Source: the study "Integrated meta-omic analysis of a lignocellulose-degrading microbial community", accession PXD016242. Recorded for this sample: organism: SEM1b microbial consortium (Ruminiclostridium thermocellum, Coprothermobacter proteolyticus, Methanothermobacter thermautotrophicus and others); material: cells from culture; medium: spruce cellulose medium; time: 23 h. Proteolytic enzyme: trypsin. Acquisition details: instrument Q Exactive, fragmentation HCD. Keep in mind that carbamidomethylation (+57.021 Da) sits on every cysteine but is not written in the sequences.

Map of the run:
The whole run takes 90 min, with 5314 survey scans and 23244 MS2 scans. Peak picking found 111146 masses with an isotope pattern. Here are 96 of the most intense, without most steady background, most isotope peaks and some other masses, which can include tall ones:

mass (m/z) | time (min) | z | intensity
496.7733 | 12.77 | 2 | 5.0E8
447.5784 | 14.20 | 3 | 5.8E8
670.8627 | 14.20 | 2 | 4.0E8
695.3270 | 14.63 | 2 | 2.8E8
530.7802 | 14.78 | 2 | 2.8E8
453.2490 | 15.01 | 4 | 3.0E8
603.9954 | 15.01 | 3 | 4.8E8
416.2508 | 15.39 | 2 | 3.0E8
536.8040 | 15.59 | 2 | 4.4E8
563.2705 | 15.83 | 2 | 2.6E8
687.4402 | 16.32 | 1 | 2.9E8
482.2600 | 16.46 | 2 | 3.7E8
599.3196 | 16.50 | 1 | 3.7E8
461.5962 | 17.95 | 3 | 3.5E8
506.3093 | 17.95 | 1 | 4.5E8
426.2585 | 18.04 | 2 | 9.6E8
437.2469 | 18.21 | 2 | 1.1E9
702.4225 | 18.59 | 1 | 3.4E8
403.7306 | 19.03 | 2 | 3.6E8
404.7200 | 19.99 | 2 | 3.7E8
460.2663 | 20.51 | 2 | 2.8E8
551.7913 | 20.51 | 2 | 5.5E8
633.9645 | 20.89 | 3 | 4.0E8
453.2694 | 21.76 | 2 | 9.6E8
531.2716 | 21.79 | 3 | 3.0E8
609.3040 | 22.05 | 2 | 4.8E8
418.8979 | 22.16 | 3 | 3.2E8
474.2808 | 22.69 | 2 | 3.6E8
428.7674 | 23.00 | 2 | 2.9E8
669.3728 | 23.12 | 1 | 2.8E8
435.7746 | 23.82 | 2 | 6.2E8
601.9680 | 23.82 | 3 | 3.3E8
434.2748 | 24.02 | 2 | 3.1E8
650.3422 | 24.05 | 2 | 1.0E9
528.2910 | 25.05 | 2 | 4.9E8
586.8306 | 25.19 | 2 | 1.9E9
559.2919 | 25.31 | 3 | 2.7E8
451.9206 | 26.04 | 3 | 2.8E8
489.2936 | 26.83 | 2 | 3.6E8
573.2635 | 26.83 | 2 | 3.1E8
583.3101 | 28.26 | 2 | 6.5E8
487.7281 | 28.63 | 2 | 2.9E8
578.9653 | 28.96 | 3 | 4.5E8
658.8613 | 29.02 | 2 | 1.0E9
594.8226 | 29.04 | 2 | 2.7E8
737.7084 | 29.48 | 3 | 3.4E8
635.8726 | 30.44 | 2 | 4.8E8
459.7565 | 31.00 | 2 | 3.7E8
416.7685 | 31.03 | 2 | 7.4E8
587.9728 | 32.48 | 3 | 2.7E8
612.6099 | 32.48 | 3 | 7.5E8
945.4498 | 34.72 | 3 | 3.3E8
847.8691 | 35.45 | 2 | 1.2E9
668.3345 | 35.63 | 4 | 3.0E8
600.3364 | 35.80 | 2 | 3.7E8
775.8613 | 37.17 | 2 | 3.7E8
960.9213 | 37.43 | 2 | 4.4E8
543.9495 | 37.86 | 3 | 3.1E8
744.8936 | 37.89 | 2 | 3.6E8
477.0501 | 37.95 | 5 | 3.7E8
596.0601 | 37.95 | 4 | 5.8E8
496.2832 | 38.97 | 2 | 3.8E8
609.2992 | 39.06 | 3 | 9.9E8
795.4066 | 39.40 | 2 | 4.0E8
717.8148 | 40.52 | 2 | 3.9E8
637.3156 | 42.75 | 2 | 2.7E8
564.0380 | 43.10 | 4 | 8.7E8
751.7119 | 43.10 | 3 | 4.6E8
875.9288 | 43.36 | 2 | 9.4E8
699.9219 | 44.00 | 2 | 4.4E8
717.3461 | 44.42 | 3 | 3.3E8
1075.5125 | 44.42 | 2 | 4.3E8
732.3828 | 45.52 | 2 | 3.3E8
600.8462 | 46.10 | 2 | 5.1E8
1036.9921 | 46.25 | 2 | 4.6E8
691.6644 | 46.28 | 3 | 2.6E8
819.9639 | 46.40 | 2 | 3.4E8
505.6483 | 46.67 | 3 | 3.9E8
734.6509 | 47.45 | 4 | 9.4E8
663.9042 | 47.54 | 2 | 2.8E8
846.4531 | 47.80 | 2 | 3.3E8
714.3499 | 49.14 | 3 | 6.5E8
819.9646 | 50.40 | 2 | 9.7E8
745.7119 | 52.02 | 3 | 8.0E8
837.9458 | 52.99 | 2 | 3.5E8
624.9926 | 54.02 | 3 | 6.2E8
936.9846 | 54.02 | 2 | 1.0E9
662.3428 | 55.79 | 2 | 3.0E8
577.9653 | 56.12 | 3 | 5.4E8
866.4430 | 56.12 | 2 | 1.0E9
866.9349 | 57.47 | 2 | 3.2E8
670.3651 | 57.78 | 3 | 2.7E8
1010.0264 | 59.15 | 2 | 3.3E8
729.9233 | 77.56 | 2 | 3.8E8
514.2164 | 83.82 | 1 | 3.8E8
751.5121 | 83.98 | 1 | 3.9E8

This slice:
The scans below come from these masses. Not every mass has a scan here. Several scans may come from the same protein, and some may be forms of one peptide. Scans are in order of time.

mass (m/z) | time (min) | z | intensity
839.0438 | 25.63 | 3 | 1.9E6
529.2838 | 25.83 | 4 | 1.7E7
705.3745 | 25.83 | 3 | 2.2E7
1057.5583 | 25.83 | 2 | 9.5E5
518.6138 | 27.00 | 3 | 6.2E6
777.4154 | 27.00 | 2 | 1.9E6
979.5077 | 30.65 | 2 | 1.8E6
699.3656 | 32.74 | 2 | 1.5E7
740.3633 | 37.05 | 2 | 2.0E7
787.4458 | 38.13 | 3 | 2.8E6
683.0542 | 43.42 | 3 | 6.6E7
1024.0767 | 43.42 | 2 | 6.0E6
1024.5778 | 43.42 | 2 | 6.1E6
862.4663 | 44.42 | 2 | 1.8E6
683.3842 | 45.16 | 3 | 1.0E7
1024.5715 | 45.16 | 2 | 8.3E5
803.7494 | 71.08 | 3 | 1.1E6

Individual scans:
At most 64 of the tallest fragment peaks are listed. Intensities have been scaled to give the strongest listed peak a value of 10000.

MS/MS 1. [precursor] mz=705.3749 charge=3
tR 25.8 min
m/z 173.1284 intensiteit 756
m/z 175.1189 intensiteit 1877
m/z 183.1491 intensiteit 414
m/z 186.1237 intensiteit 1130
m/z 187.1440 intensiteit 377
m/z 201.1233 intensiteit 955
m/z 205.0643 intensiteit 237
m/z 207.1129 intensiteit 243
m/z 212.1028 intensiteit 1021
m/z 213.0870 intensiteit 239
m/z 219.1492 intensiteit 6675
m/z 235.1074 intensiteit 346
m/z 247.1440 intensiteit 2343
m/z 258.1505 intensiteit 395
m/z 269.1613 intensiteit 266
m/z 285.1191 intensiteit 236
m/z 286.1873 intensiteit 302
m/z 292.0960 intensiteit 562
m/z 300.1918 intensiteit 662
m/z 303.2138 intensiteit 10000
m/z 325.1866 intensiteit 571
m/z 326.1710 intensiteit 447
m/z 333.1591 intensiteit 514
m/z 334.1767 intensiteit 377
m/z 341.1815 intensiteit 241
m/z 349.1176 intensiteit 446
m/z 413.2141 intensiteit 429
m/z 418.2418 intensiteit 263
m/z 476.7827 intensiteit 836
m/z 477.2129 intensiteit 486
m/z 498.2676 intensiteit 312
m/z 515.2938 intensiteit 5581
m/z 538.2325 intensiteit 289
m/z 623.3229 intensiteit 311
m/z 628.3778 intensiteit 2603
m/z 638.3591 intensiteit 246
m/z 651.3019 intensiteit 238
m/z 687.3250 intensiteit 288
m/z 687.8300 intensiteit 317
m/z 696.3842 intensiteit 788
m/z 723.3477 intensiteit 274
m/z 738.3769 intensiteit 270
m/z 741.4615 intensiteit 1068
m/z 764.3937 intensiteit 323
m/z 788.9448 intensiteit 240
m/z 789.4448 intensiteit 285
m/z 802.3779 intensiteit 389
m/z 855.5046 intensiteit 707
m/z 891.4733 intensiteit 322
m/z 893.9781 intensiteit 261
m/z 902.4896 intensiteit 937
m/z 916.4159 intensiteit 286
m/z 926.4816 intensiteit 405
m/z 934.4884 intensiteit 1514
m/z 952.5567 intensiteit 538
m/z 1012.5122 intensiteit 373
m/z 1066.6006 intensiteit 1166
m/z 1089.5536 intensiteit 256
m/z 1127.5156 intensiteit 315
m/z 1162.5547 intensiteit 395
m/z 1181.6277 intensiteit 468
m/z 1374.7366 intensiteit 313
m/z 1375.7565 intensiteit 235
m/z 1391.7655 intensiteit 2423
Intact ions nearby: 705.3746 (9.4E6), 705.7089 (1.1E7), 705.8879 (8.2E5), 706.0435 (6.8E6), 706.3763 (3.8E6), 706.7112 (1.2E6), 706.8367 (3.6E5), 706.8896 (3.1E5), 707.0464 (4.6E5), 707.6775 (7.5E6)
Marked peaks:
175.1189 → y1
303.2138 → y2
418.2418 → y3
515.2938 → y4
258.1505 → y4^2
628.3778 → y5
741.4615 → y6
855.5046 → y7
952.5567 → y8
476.7827 → y8^2
1066.6006 → y10
1181.6277 → y11
1391.7655 → y13
696.3842 → y13^2
788.9448 → y15^2
934.4884 → y18^2
247.1440 → b2
334.1767 → b3
538.2325 → b5
723.3477 → b7
1162.5547 → b12
687.3250 → b14^2
286.1873 → y2-17
498.2676 → y4-17
1374.7366 → y13-17
902.4896 → y18-64^2
219.1492 → a2
186.1237 → internal-GK
205.0643 → internal-GM(ox)
207.1129 → internal-FS-28
212.1028 → internal-PN
213.0870 → internal-PD
235.1074 → internal-FS
292.0960 → internal-SGM(ox)
325.1866 → internal-PNI
326.1710 → internal-PLD
333.1591 → internal-M(ox)GK
341.1815 → internal-PDK
349.1176 → internal-SGM(ox)G
687.8300 → b14^2+i
789.4448 → y15^2+i
Best match: VFSGM(ox)GKPLDGGPNIIPDKR (0.99)

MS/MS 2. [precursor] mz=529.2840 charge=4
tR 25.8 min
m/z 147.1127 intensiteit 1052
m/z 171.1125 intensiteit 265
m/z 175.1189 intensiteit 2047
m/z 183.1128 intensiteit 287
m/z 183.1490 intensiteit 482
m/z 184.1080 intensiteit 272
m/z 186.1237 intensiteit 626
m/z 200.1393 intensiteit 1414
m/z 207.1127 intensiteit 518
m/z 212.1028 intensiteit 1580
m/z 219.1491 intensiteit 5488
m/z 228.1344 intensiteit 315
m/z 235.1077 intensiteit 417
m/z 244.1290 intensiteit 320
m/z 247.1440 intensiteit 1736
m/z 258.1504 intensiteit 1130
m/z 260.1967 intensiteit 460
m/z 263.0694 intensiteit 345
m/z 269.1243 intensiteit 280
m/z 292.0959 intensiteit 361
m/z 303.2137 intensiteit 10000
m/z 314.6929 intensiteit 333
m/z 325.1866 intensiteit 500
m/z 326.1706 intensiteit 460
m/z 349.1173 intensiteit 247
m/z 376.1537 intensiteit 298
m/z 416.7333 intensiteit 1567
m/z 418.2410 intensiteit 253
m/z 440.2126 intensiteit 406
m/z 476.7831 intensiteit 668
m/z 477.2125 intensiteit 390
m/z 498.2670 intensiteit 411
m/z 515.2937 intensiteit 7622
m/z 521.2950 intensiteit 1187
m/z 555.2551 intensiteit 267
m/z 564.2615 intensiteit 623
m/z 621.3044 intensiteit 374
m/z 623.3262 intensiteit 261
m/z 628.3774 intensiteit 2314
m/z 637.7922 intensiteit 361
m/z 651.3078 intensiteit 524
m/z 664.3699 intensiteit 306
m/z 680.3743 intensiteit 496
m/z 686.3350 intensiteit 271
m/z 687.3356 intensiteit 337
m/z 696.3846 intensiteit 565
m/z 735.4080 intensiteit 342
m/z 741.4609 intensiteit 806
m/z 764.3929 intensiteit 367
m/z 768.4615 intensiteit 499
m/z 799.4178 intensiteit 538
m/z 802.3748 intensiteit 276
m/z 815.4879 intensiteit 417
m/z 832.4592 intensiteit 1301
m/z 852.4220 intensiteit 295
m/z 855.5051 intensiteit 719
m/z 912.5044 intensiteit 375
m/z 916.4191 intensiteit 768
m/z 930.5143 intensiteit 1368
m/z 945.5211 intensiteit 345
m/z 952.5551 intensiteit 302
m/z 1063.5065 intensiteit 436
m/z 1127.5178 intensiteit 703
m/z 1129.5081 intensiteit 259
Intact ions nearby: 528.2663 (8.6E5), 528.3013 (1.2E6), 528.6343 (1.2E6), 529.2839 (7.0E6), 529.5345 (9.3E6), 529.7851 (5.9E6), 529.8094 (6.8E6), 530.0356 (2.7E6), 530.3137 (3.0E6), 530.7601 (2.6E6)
Same neutral mass as scan 1, in a different charge state and at about the same time. Recurring here: scan 1's y4, y4^2, y5, y6, y7, y8, y8^2 and y13^2.
Marked peaks:
175.1189 → y1
303.2137 → y2
418.2410 → y3
515.2937 → y4
258.1504 → y4^2
628.3774 → y5
314.6929 → y5^2
741.4609 → y6
855.5051 → y7
952.5551 → y8
476.7831 → y8^2
696.3846 → y13^2
623.3262 → y18^3
247.1440 → b2
687.3356 → b14^2
498.2670 → y4-17
621.3044 → b13-18^2
219.1491 → a2
184.1080 → internal-PN-28
186.1237 → internal-GK
200.1393 → internal-NI-28
207.1127 → internal-FS-28
212.1028 → internal-PN
228.1344 → internal-NI
235.1077 → internal-FS
244.1290 → internal-DK
269.1243 → internal-GPN
292.0959 → internal-SGM(ox)
325.1866 → internal-PNI
326.1706 → internal-PLD
349.1173 → internal-SGM(ox)G
440.2126 → internal-PLDGG
Best match: VFSGM(ox)GKPLDGGPNIIPDKR (0.99)

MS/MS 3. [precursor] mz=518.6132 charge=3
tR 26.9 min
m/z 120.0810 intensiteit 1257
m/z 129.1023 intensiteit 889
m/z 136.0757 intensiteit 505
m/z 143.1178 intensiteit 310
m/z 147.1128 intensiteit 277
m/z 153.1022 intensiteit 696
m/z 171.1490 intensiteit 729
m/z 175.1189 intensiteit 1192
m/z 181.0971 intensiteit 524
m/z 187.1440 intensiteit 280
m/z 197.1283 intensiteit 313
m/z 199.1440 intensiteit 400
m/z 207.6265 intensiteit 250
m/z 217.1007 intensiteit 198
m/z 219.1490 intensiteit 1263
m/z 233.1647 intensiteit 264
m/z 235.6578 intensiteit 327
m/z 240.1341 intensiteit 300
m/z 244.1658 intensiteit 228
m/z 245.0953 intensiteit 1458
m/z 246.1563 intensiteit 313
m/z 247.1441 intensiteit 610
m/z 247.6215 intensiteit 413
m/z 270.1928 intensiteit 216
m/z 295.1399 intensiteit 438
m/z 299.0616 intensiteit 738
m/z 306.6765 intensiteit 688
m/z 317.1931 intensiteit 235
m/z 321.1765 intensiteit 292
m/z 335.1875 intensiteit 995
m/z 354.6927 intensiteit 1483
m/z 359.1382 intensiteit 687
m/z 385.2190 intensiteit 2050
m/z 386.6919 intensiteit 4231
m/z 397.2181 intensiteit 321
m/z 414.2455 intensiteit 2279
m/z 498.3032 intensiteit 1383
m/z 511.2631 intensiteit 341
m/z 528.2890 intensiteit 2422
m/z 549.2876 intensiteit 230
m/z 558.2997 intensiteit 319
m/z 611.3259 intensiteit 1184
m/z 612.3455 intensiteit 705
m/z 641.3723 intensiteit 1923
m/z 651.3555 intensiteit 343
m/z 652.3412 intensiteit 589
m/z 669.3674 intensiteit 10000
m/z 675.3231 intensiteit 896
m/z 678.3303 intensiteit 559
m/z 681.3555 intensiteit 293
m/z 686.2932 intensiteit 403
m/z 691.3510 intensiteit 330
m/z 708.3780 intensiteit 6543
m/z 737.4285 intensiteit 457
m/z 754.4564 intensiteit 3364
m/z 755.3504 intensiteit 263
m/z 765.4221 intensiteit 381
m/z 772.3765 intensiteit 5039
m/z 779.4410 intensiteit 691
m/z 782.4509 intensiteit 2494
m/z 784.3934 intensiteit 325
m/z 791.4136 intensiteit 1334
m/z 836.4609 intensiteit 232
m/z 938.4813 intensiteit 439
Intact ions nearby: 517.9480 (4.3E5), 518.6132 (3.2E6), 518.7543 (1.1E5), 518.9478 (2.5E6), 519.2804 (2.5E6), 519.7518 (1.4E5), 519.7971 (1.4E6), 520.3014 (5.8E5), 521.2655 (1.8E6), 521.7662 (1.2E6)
Marked peaks:
175.1189 → y1
246.1563 → y2
317.1931 → y3
414.2455 → y4
207.6265 → y4^2
528.2890 → y5
675.3231 → y6
772.3765 → y7
386.6919 → y7^2
270.1928 → b2
385.2190 → b3
498.3032 → b4
612.3455 → b5
306.6765 → b5^2
669.3674 → b6
335.1875 → b6^2
782.4509 → b7
397.2181 → y4-17
511.2631 → y5-17
611.3259 → y6-64
708.3780 → y7-64
755.3504 → y7-17
354.6927 → y7-64^2
651.3555 → b6-18
652.3412 → b6-17
765.4221 → b7-17
681.3555 → b13-18^2
641.3723 → a6
754.4564 → a7
217.1007 → internal-PM(ox)-28
240.1341 → internal-PAA
245.0953 → internal-PM(ox)
359.1382 → internal-PM(ox)N
Best match: RLDINGLPM(ox)NPAAR (0.99)
Further peaks fit a co-eluting peptide: VFLEEVSSK [z=2] - y1 147.1128, b2 247.1441, y3 321.1765, y5 549.2876, y6 678.3303, y7 791.4136, y8 938.4813

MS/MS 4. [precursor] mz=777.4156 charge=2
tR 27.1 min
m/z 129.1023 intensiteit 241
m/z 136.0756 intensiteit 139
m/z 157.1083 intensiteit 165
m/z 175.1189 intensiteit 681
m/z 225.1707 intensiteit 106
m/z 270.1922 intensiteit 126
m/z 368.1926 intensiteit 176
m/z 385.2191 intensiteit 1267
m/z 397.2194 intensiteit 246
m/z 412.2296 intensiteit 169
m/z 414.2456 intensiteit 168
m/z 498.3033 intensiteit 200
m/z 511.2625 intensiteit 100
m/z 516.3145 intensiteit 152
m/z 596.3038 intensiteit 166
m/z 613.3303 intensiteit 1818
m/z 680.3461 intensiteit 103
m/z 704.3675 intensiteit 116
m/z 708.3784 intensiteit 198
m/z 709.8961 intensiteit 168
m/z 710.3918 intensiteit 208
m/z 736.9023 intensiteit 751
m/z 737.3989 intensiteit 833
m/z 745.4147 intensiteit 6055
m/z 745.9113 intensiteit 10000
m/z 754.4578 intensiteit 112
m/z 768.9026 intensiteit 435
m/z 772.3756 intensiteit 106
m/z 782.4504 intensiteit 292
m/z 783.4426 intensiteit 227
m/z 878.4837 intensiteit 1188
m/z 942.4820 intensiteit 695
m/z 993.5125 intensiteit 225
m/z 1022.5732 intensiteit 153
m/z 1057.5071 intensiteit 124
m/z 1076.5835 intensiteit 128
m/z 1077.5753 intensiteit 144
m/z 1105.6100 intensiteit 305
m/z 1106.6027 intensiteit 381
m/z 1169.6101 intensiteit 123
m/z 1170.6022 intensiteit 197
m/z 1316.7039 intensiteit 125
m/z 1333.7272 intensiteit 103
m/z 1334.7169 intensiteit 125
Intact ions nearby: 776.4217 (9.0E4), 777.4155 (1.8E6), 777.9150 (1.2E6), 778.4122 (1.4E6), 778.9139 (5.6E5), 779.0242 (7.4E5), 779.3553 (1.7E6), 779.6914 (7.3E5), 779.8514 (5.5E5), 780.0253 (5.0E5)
The same neutral mass as scan 3, in a different charge state and at about the same time. Recurring here: that scan's b2, b3, b4, b7, y1, y4 and y7.
Marked peaks:
175.1189 → y1
414.2456 → y4
772.3756 → y7
942.4820 → y9
1169.6101 → y11
270.1922 → b2
385.2191 → b3
498.3033 → b4
782.4504 → b7
157.1083 → y1-18
397.2194 → y4-17
511.2625 → y5-17
708.3784 → y7-64
878.4837 → y9-64
1105.6100 → y11-64
1333.7272 → y13-64
368.1926 → b3-17
1076.5835 → b10-64
754.4578 → a7
745.4147 → precursor-64^2
768.9026 → precursor-17^2
745.9113 → precursor-64^2+i
Best match: RLDINGLPM(ox)NPAAR (0.99)

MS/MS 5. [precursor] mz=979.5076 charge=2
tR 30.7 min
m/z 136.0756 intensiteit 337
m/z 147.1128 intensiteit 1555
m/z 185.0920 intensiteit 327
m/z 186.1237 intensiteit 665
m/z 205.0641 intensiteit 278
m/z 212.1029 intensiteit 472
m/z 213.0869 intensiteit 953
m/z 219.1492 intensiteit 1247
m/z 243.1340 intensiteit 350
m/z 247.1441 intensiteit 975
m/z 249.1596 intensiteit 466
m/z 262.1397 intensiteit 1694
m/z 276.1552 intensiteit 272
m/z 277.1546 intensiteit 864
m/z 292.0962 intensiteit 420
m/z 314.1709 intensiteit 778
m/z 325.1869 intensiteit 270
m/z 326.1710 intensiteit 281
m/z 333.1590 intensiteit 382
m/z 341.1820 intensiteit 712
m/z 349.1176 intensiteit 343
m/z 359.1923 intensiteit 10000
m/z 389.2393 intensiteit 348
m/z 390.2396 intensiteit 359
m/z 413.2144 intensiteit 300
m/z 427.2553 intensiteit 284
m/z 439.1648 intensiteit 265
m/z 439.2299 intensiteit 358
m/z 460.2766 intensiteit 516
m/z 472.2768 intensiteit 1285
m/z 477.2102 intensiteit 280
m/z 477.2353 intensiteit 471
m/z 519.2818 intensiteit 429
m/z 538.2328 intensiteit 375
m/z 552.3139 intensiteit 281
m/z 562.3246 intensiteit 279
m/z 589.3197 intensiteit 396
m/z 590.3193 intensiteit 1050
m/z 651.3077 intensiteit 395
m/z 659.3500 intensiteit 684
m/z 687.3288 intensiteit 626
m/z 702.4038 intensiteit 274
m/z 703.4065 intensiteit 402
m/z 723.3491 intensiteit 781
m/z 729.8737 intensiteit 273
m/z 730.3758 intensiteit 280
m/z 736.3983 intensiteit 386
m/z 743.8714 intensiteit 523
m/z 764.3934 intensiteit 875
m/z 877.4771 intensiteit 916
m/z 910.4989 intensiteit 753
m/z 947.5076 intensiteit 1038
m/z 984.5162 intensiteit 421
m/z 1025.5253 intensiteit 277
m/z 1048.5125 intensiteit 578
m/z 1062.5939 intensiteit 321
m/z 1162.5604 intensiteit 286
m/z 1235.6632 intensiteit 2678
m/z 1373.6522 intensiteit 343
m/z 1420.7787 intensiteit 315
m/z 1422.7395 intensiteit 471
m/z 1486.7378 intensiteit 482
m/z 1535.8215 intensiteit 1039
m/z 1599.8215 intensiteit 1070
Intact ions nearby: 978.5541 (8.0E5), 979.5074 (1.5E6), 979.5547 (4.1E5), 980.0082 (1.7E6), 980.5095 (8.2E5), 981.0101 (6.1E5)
Relative to scan 1, this peptide measures about 156.10 Da lighter. Recurring here: scan 1's b2, b5, b7, b12 and b14^2. Moved by the same mass: that scan's y2 to 147.1128 (y1 here), y3 to 262.1397 (y2 here), y4 to 359.1923 (y3 here), y5 to 472.2768 (y4 here), y10 to 910.4989 (y9 here).
Marked peaks:
147.1128 → y1
262.1397 → y2
359.1923 → y3
472.2768 → y4
910.4989 → y9
1025.5253 → y10
1235.6632 → y12
1420.7787 → y14
247.1441 → b2
538.2328 → b5
723.3491 → b7
1048.5125 → b10
1162.5604 → b12
1373.6522 → b14
687.3288 → b14^2
1486.7378 → b15
743.8714 → b15^2
1599.8215 → b16
341.1820 → y3-18
659.3500 → b7-64
984.5162 → b10-64
1422.7395 → b15-64
1535.8215 → b16-64
219.1492 → a2
947.5076 → precursor-64^2
185.0920 → internal-PD-28
186.1237 → internal-GK
205.0641 → internal-GM(ox)
212.1029 → internal-PN
213.0869 → internal-PD
292.0962 → internal-SGM(ox)
325.1869 → internal-PNI
326.1710 → internal-PLD
333.1590 → internal-M(ox)GK
349.1176 → internal-SGM(ox)G
439.1648 → internal-FSGM(ox)
Best match: VFSGM(ox)GKPLDGGPNIIPDK (0.99)

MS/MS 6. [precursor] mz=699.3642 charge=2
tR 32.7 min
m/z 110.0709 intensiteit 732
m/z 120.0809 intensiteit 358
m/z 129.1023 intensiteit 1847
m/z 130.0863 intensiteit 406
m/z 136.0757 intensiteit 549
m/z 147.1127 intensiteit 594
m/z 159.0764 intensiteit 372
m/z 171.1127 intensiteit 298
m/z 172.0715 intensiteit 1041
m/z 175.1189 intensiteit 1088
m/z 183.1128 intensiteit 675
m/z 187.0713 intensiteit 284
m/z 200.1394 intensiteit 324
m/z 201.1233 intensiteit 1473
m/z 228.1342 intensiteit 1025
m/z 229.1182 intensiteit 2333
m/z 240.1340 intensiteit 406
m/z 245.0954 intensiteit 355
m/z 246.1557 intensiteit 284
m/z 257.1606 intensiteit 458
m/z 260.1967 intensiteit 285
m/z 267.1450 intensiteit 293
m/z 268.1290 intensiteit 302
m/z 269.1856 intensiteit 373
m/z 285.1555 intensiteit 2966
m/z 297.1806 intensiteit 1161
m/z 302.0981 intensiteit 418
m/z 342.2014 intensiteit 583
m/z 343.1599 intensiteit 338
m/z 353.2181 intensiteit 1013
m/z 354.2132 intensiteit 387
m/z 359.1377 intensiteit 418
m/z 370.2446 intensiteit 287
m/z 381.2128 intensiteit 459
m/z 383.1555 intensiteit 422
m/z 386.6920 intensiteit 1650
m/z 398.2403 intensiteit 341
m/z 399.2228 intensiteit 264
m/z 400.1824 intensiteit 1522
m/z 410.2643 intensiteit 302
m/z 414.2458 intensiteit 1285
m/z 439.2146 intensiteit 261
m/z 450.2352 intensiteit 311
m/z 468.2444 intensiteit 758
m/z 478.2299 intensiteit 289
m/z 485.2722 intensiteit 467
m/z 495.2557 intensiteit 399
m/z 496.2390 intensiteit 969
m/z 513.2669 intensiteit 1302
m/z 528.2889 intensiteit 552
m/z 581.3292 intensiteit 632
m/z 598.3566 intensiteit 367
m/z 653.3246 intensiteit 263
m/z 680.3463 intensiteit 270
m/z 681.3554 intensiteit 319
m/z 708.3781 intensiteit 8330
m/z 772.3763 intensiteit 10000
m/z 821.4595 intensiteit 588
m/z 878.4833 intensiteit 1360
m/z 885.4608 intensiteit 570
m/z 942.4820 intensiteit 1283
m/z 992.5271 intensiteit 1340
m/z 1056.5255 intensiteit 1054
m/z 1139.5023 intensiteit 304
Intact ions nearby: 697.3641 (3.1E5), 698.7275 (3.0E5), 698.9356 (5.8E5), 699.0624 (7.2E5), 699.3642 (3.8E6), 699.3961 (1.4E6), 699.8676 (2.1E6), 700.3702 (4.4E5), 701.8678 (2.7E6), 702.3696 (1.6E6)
Compared with scan 4, the neutral mass is about 156.10 Da lighter. The peaks in common include that scan's y1, y4, y7 and y9. Shifted by that mass: that scan's b3 to 229.1182 (b2 here), b4 to 342.2014 (b3 here).
Marked peaks:
175.1189 → y1
246.1557 → y2
414.2458 → y4
528.2889 → y5
772.3763 → y7
386.6920 → y7^2
885.4608 → y8
942.4820 → y9
1056.5255 → y10
229.1182 → b2
342.2014 → b3
513.2669 → b5
708.3781 → y7-64
821.4595 → y8-64
878.4833 → y9-64
992.5271 → y10-64
439.2146 → b4-17
495.2557 → b5-18
496.2390 → b5-17
201.1233 → a2
485.2722 → a5
171.1127 → internal-GL
172.0715 → internal-NG
200.1394 → internal-IN-28
228.1342 → internal-IN
240.1340 → internal-PAA
245.0954 → internal-PM(ox)
285.1555 → internal-ING
343.1599 → internal-DIN
359.1377 → internal-PM(ox)N
398.2403 → internal-INGL
400.1824 → internal-DING
Best match: LDINGLPM(ox)NPAAR (0.99)

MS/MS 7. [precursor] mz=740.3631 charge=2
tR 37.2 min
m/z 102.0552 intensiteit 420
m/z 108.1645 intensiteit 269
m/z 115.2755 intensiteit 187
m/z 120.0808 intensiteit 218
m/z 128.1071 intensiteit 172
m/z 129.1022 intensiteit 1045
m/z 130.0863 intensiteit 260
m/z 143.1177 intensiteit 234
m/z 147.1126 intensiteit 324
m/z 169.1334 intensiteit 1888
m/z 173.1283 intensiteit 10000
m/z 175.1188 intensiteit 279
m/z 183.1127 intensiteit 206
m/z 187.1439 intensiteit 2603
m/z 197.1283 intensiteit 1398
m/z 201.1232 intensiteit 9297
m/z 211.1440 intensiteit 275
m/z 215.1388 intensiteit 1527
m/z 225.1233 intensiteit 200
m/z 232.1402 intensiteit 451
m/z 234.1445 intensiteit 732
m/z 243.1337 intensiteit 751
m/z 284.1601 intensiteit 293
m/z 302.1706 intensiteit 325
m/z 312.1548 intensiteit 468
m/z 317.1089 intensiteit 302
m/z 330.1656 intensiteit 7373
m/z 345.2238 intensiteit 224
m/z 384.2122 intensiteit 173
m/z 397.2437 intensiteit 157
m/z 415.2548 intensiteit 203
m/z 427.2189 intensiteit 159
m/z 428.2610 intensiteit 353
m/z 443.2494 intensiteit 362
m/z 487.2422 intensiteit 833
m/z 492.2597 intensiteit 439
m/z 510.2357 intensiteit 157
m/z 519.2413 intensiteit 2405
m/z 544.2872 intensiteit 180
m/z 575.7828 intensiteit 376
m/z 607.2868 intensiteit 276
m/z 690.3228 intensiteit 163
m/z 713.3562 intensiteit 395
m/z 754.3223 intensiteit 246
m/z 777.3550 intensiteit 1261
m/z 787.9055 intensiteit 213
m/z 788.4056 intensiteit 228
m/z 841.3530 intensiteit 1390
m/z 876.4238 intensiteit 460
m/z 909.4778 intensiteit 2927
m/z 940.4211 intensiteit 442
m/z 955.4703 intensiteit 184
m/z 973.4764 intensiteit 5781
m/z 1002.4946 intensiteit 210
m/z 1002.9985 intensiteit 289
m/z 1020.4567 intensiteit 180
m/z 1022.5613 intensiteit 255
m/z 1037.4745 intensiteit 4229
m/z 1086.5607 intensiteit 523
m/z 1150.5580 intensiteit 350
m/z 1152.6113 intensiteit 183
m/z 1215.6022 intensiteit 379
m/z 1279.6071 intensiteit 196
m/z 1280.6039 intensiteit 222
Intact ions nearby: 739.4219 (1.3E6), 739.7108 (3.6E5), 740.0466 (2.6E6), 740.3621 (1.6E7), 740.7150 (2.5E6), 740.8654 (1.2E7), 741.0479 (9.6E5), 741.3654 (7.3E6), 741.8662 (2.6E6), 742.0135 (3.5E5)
Marked peaks:
175.1188 → y1
232.1402 → y2
345.2238 → y3
492.2597 → y4
607.2868 → y5
754.3223 → y6
841.3530 → y7
940.4211 → y8
1037.4745 → y9
519.2413 → y9^2
1150.5580 → y10
575.7828 → y10^2
1279.6071 → y11
201.1232 → b2
330.1656 → b3
443.2494 → b4
428.2610 → y4-64
690.3228 → y6-64
777.3550 → y7-64
876.4238 → y8-64
973.4764 → y9-64
1020.4567 → y9-17
487.2422 → y9-64^2
510.2357 → y9-18^2
1086.5607 → y10-64
1215.6022 → y11-64
183.1127 → b2-18
312.1548 → b3-18
173.1283 → a2
302.1706 → a3
415.2548 → a4
169.1334 → internal-PV-28
197.1283 → internal-PV
211.1440 → internal-LP
215.1388 → internal-IE-28
225.1233 → internal-IE-18
243.1337 → internal-IE
284.1601 → internal-PVS
397.2437 → internal-LPVS
102.0552 → imm. E
1280.6039 → y11+i
Best match: SIELPVSM(ox)DM(ox)LGR (0.99)

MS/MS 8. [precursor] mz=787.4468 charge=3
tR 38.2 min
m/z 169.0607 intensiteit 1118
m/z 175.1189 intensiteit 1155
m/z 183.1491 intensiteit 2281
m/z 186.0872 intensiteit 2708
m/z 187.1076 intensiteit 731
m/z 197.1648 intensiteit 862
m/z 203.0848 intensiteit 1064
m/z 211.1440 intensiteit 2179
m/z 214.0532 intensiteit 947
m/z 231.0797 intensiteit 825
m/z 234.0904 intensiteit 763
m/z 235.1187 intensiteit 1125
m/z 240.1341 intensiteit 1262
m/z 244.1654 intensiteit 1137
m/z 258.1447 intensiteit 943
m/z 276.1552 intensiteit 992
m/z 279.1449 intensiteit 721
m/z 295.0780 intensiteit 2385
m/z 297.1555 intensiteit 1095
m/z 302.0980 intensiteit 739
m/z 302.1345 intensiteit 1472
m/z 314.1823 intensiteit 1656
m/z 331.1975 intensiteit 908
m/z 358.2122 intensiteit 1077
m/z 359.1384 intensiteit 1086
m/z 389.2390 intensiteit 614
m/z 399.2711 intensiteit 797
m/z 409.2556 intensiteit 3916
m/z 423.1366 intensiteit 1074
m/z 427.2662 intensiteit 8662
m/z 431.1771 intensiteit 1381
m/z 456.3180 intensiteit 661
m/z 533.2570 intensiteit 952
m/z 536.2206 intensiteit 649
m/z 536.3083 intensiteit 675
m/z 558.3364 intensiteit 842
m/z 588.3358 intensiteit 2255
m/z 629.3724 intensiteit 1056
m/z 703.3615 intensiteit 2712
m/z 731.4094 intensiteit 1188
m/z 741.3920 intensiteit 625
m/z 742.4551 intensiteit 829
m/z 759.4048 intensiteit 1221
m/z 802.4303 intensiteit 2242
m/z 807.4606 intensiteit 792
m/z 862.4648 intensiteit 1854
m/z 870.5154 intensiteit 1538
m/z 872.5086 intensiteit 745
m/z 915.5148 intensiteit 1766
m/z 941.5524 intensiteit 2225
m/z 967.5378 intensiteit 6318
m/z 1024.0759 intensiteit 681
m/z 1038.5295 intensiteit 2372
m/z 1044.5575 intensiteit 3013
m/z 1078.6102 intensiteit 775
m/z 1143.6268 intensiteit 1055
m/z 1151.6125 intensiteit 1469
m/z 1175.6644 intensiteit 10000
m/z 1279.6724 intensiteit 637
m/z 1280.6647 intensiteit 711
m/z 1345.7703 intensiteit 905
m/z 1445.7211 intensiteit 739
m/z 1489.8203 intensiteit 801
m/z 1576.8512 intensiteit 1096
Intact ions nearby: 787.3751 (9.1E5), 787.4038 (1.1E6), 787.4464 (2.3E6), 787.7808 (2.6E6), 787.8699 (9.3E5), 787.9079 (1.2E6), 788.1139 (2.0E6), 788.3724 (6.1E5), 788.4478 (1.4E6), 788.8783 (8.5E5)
Marked peaks:
175.1189 → y1
558.3364 → y5
629.3724 → y6
742.4551 → y7
870.5154 → y8
941.5524 → y9
1078.6102 → y10
1175.6644 → y11
588.3358 → y11^2
1345.7703 → y13
1489.8203 → y15
1576.8512 → y16
862.4648 → y17^2
967.5378 → y19^2
1024.0759 → y20^2
186.0872 → b2
314.1823 → b3
427.2662 → b4
169.0607 → b2-17
297.1555 → b3-17
409.2556 → b4-18
399.2711 → a4
183.1491 → internal-LP-28
211.1440 → internal-LP
235.1187 → internal-PH
240.1341 → internal-SGL-18
258.1447 → internal-SGL
358.2122 → internal-PIF
Best match: GQKLPIFSGSGLPHAQLAAQIAR (0.99)

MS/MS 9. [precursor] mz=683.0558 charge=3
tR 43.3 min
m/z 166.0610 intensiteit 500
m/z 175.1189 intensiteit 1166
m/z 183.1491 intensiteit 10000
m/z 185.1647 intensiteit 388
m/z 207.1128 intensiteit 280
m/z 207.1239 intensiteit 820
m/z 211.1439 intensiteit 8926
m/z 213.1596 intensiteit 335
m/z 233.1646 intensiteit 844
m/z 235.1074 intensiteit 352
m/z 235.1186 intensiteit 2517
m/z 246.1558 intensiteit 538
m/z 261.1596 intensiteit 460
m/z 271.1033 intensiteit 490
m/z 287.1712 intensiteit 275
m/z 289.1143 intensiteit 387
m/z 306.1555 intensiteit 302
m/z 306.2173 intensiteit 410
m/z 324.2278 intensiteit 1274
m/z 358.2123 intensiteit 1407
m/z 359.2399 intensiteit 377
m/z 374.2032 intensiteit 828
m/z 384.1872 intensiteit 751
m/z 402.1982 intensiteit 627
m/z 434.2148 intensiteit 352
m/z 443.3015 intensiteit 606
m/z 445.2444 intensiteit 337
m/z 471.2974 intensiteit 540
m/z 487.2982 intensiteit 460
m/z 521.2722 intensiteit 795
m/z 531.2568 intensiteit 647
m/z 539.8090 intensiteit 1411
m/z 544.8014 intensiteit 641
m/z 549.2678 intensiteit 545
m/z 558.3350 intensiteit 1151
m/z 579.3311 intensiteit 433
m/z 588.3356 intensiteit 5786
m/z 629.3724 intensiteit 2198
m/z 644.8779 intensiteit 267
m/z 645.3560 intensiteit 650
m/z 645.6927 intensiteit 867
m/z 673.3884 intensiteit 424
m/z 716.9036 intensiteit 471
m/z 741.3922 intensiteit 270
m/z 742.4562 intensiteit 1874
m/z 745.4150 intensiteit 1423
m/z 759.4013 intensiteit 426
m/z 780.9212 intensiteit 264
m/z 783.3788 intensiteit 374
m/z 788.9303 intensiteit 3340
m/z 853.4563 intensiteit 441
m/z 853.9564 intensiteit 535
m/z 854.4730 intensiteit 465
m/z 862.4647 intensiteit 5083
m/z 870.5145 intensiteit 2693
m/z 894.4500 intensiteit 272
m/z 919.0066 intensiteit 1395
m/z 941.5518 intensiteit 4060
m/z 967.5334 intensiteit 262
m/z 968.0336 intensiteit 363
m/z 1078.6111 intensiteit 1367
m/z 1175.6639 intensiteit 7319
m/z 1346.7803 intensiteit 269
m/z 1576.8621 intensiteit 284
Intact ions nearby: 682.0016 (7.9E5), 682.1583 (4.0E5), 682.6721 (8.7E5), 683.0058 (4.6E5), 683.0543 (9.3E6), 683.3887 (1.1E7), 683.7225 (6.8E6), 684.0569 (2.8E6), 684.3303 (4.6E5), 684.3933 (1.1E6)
Relative to scan 8, the neutral mass is about 313.17 Da lighter. The peaks in common include that scan's y8, y9, y10, y11, y11^2, y16, y17^2 and y19^2.
Marked peaks:
175.1189 → y1
246.1558 → y2
359.2399 → y3
487.2982 → y4
629.3724 → y6
742.4562 → y7
870.5145 → y8
941.5518 → y9
1078.6111 → y10
539.8090 → y10^2
1175.6639 → y11
588.3356 → y11^2
644.8779 → y12^2
673.3884 → y13^2
716.9036 → y14^2
1576.8621 → y16
788.9303 → y16^2
862.4647 → y17^2
919.0066 → y18^2
967.5334 → y19^2
645.3560 → y19^3
211.1439 → b2
324.2278 → b3
471.2974 → b4
759.4013 → b8
745.4150 → b15^2
853.4563 → y17-18^2
853.9564 → y17-17^2
306.2173 → b3-18
741.3922 → b8-18
854.4730 → b9-18
544.8014 → b11-18^2
183.1491 → a2
443.3015 → a4
207.1128 → internal-FS-28
207.1239 → internal-PH-28
233.1646 → internal-IF-28
235.1074 → internal-FS
235.1186 → internal-PH
261.1596 → internal-IF
289.1143 → internal-SGSG
306.1555 → internal-PHA
358.2123 → internal-PIF
434.2148 → internal-PHAQ
445.2444 → internal-PIFS
645.6927 → y19^3+i
968.0336 → y19^2+i
Best match: LPIFSGSGLPHAQLAAQIAR (0.99)

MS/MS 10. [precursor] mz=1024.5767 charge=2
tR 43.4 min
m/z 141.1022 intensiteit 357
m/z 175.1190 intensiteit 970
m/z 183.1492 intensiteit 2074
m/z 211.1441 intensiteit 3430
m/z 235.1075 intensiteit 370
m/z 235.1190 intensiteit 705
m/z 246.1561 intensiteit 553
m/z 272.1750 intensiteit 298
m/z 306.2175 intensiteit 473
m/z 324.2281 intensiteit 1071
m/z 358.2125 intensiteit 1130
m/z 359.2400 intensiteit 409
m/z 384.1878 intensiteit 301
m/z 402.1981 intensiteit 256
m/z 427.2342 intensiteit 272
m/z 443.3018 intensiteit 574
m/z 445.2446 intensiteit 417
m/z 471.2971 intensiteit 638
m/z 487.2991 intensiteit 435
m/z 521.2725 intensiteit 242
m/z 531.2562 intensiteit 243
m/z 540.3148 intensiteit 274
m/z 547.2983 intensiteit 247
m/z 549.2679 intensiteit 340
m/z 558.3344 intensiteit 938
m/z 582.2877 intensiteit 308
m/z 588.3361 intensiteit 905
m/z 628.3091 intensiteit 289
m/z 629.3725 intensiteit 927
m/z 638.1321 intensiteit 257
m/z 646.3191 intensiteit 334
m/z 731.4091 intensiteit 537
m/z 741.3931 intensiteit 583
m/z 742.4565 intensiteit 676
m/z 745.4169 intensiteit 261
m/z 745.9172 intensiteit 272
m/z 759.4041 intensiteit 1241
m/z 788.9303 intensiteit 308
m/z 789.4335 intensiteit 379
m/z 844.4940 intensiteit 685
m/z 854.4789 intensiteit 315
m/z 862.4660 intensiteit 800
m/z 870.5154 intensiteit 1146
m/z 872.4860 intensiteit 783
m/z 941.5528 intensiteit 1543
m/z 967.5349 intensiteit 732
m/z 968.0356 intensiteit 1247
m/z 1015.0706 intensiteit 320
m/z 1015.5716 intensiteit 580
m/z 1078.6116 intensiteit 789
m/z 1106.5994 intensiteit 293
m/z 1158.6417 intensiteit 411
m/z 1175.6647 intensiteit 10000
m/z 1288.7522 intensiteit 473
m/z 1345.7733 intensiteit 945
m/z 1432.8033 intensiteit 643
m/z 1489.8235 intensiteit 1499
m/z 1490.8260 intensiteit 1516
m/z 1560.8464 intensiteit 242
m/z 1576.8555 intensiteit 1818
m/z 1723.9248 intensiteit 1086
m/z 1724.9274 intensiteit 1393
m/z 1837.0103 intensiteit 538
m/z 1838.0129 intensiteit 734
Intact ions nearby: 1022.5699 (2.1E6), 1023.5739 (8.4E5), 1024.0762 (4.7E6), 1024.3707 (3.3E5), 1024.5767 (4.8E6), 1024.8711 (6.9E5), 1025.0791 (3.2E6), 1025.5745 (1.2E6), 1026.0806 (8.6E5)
Marked peaks:
175.1190 → y1
246.1561 → y2
359.2400 → y3
487.2991 → y4
629.3725 → y6
742.4565 → y7
870.5154 → y8
941.5528 → y9
1078.6116 → y10
1175.6647 → y11
588.3361 → y11^2
1288.7522 → y12
1345.7733 → y13
1432.8033 → y14
1576.8555 → y16
788.9303 → y16^2
1723.9248 → y17
862.4660 → y17^2
1837.0103 → y18
967.5349 → y19^2
211.1441 → b2
324.2281 → b3
471.2971 → b4
558.3344 → b5
759.4041 → b8
872.4860 → b9
1106.5994 → b11
1489.8235 → b15
745.4169 → b15^2
1560.8464 → b16
1158.6417 → y11-17
306.2175 → b3-18
540.3148 → b5-18
741.3931 → b8-18
854.4789 → b9-18
183.1492 → a2
443.3018 → a4
731.4091 → a8
844.4940 → a9
1015.0706 → precursor-18^2
1015.5716 → precursor-17^2
235.1075 → internal-FS
235.1190 → internal-PH
358.2125 → internal-PIF
445.2446 → internal-PIFS
547.2983 → internal-PHAQL
745.9172 → b15^2+i
789.4335 → y16^2+i
968.0356 → y19^2+i
1490.8260 → b15+i
1724.9274 → y17+i
1838.0129 → y18+i
Best match: LPIFSGSGLPHAQLAAQIAR picked at isotope +1 (0.99)

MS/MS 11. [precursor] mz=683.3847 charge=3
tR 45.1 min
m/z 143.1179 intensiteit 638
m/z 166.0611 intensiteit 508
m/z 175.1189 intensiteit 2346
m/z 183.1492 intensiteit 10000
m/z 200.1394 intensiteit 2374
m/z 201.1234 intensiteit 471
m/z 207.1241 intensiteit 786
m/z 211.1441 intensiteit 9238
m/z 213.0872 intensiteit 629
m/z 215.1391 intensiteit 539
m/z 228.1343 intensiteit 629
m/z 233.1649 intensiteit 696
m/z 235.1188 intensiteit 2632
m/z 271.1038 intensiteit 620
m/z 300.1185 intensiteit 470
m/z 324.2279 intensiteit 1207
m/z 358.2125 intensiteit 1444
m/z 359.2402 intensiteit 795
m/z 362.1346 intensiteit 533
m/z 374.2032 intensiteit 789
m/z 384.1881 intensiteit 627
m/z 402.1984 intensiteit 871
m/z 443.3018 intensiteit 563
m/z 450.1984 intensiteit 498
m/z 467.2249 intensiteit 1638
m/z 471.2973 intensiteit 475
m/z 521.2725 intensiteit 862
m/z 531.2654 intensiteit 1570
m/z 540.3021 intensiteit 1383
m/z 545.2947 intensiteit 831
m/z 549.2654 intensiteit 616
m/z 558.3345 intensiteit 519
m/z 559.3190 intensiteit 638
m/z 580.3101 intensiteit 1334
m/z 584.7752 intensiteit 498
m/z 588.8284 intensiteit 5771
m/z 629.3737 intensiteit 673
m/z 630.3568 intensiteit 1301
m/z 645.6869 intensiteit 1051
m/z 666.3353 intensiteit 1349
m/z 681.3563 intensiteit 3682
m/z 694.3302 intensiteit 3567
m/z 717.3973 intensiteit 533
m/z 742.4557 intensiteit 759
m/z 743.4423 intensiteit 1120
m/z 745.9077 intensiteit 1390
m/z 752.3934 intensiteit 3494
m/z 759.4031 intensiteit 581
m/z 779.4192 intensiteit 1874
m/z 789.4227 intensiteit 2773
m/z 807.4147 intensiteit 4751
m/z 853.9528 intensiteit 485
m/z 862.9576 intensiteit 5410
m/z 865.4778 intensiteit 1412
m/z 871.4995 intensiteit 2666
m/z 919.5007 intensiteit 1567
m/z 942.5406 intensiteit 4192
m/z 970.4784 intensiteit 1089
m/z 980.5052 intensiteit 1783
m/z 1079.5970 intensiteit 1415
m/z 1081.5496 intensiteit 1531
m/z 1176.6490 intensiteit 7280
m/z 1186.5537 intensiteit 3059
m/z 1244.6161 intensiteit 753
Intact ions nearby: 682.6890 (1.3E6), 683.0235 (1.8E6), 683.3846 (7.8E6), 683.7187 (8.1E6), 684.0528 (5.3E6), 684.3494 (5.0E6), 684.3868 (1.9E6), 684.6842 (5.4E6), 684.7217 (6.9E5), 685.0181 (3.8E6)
Compared with scan 9, the neutral mass is about 0.99 Da heavier. Recurring here: scan 9's b2, b3, b4, b8, y1 and y3. Shifted by that mass: that scan's y6 to 630.3568, y7 to 743.4423, y8 to 871.4995, y9 to 942.5406, y10 to 1079.5970.
Marked peaks:
175.1189 → y1
359.2402 → y3
559.3190 → y5
630.3568 → y6
743.4423 → y7
871.4995 → y8
942.5406 → y9
1079.5970 → y10
540.3021 → y10^2
1176.6490 → y11
588.8284 → y11^2
717.3973 → y14^2
745.9077 → y15^2
789.4227 → y16^2
862.9576 → y17^2
919.5007 → y18^2
645.6869 → y19^3
211.1441 → b2
324.2279 → b3
471.2973 → b4
558.3345 → b5
759.4031 → b8
853.9528 → y17-18^2
183.1492 → a2
443.3018 → a4
207.1241 → internal-PH-28
235.1188 → internal-PH
358.2125 → internal-PIF
Best match: LPIFSGSGLPHAQLAAQ(deam)IAR (0.85); LPIFSGSGLPHAQ(deam)LAAQIAR (0.10)

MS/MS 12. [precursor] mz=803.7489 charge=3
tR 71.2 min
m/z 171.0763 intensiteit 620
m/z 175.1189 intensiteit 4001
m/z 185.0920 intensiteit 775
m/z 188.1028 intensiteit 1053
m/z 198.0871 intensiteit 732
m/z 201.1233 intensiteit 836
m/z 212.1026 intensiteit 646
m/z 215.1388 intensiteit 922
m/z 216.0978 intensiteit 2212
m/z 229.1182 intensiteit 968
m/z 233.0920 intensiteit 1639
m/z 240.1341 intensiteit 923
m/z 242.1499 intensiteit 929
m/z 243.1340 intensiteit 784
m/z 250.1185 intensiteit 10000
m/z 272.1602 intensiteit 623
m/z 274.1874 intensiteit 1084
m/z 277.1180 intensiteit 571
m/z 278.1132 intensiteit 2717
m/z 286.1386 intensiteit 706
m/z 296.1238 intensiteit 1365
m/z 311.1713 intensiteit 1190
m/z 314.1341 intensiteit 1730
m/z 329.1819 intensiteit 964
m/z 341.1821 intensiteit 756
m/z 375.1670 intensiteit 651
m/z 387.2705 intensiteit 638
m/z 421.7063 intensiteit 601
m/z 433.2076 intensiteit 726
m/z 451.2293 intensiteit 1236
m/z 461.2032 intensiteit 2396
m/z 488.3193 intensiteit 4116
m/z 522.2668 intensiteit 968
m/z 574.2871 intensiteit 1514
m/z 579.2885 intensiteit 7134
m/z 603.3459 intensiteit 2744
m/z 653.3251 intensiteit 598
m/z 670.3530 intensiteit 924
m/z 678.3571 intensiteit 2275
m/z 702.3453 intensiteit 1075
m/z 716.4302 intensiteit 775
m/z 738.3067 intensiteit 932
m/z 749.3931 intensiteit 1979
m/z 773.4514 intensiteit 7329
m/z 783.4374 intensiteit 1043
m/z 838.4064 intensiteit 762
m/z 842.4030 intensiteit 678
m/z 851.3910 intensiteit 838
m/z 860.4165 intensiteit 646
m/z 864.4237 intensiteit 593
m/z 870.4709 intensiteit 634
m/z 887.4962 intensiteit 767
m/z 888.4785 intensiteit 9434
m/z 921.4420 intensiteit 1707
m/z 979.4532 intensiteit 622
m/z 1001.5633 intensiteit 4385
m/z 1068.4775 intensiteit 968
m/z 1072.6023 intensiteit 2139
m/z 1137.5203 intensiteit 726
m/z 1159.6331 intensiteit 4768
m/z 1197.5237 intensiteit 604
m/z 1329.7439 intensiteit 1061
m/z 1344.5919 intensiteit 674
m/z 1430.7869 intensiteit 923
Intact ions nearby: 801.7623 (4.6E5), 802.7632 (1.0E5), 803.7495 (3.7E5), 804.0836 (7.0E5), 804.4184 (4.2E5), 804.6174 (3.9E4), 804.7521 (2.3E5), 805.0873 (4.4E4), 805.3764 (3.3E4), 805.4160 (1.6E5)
Marked peaks:
175.1189 → y1
274.1874 → y2
387.2705 → y3
488.3193 → y4
603.3459 → y5
716.4302 → y6
773.4514 → y7
888.4785 → y8
1001.5633 → y9
1072.6023 → y10
1159.6331 → y11
1329.7439 → y13
1430.7869 → y14
278.1132 → b2
375.1670 → b3
738.3067 → b6
851.3910 → b7
979.4532 → b8
1137.5203 → b10
870.4709 → y8-18
250.1185 → a2
185.0920 → internal-PS
201.1233 → internal-IS
215.1388 → internal-TL
229.1182 → internal-ID
242.1499 → internal-IQ
272.1602 → internal-TGI
277.1180 → internal-EF
286.1386 → internal-IDG
296.1238 → internal-PSE-18
314.1341 → internal-PSE
329.1819 → internal-GISA
461.2032 → internal-PSEF
574.2871 → internal-PSEFI
702.3453 → internal-PSEFIQ
Best match: NYPSEFIQTGISAIDGLN(deam)TLVR (0.99)

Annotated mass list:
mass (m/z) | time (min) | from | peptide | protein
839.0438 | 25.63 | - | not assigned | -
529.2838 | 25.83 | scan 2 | VFSGM(ox)GKPLDGGPNIIPDKR | atpB
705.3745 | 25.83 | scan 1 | VFSGM(ox)GKPLDGGPNIIPDKR | atpB
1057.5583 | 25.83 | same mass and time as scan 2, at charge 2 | VFSGM(ox)GKPLDGGPNIIPDKR | atpB
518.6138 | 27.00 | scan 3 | RLDINGLPM(ox)NPAAR | atpB
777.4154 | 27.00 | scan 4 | RLDINGLPM(ox)NPAAR | atpB
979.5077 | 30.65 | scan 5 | VFSGM(ox)GKPLDGGPNIIPDK | atpB
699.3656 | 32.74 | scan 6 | LDINGLPM(ox)NPAAR | atpB
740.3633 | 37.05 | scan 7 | SIELPVSM(ox)DM(ox)LGR | atpB
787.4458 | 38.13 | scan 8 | GQKLPIFSGSGLPHAQLAAQIAR | atpB
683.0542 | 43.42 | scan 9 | LPIFSGSGLPHAQLAAQIAR | atpB
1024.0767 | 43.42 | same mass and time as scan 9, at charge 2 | LPIFSGSGLPHAQLAAQIAR | atpB
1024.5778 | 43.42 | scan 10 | LPIFSGSGLPHAQLAAQIAR picked at isotope +1 | atpB
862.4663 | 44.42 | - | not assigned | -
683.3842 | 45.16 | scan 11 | LPIFSGSGLPHAQLAAQ(deam)IAR (site uncertain) | atpB
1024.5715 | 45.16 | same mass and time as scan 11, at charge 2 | LPIFSGSGLPHAQLAAQ(deam)IAR (site uncertain) | atpB
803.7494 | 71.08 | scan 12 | NYPSEFIQTGISAIDGLN(deam)TLVR | atpB

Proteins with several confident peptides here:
- Scans 1, 2, 3, 4, 5, 6, 7, 8, 9, 10, 11 and 12: 8 peptides of V-type ATP synthase beta chain (atpB, A3DHP1, Acetivibrio thermocellus). These scans cover residues 76-166 of its 460 residues.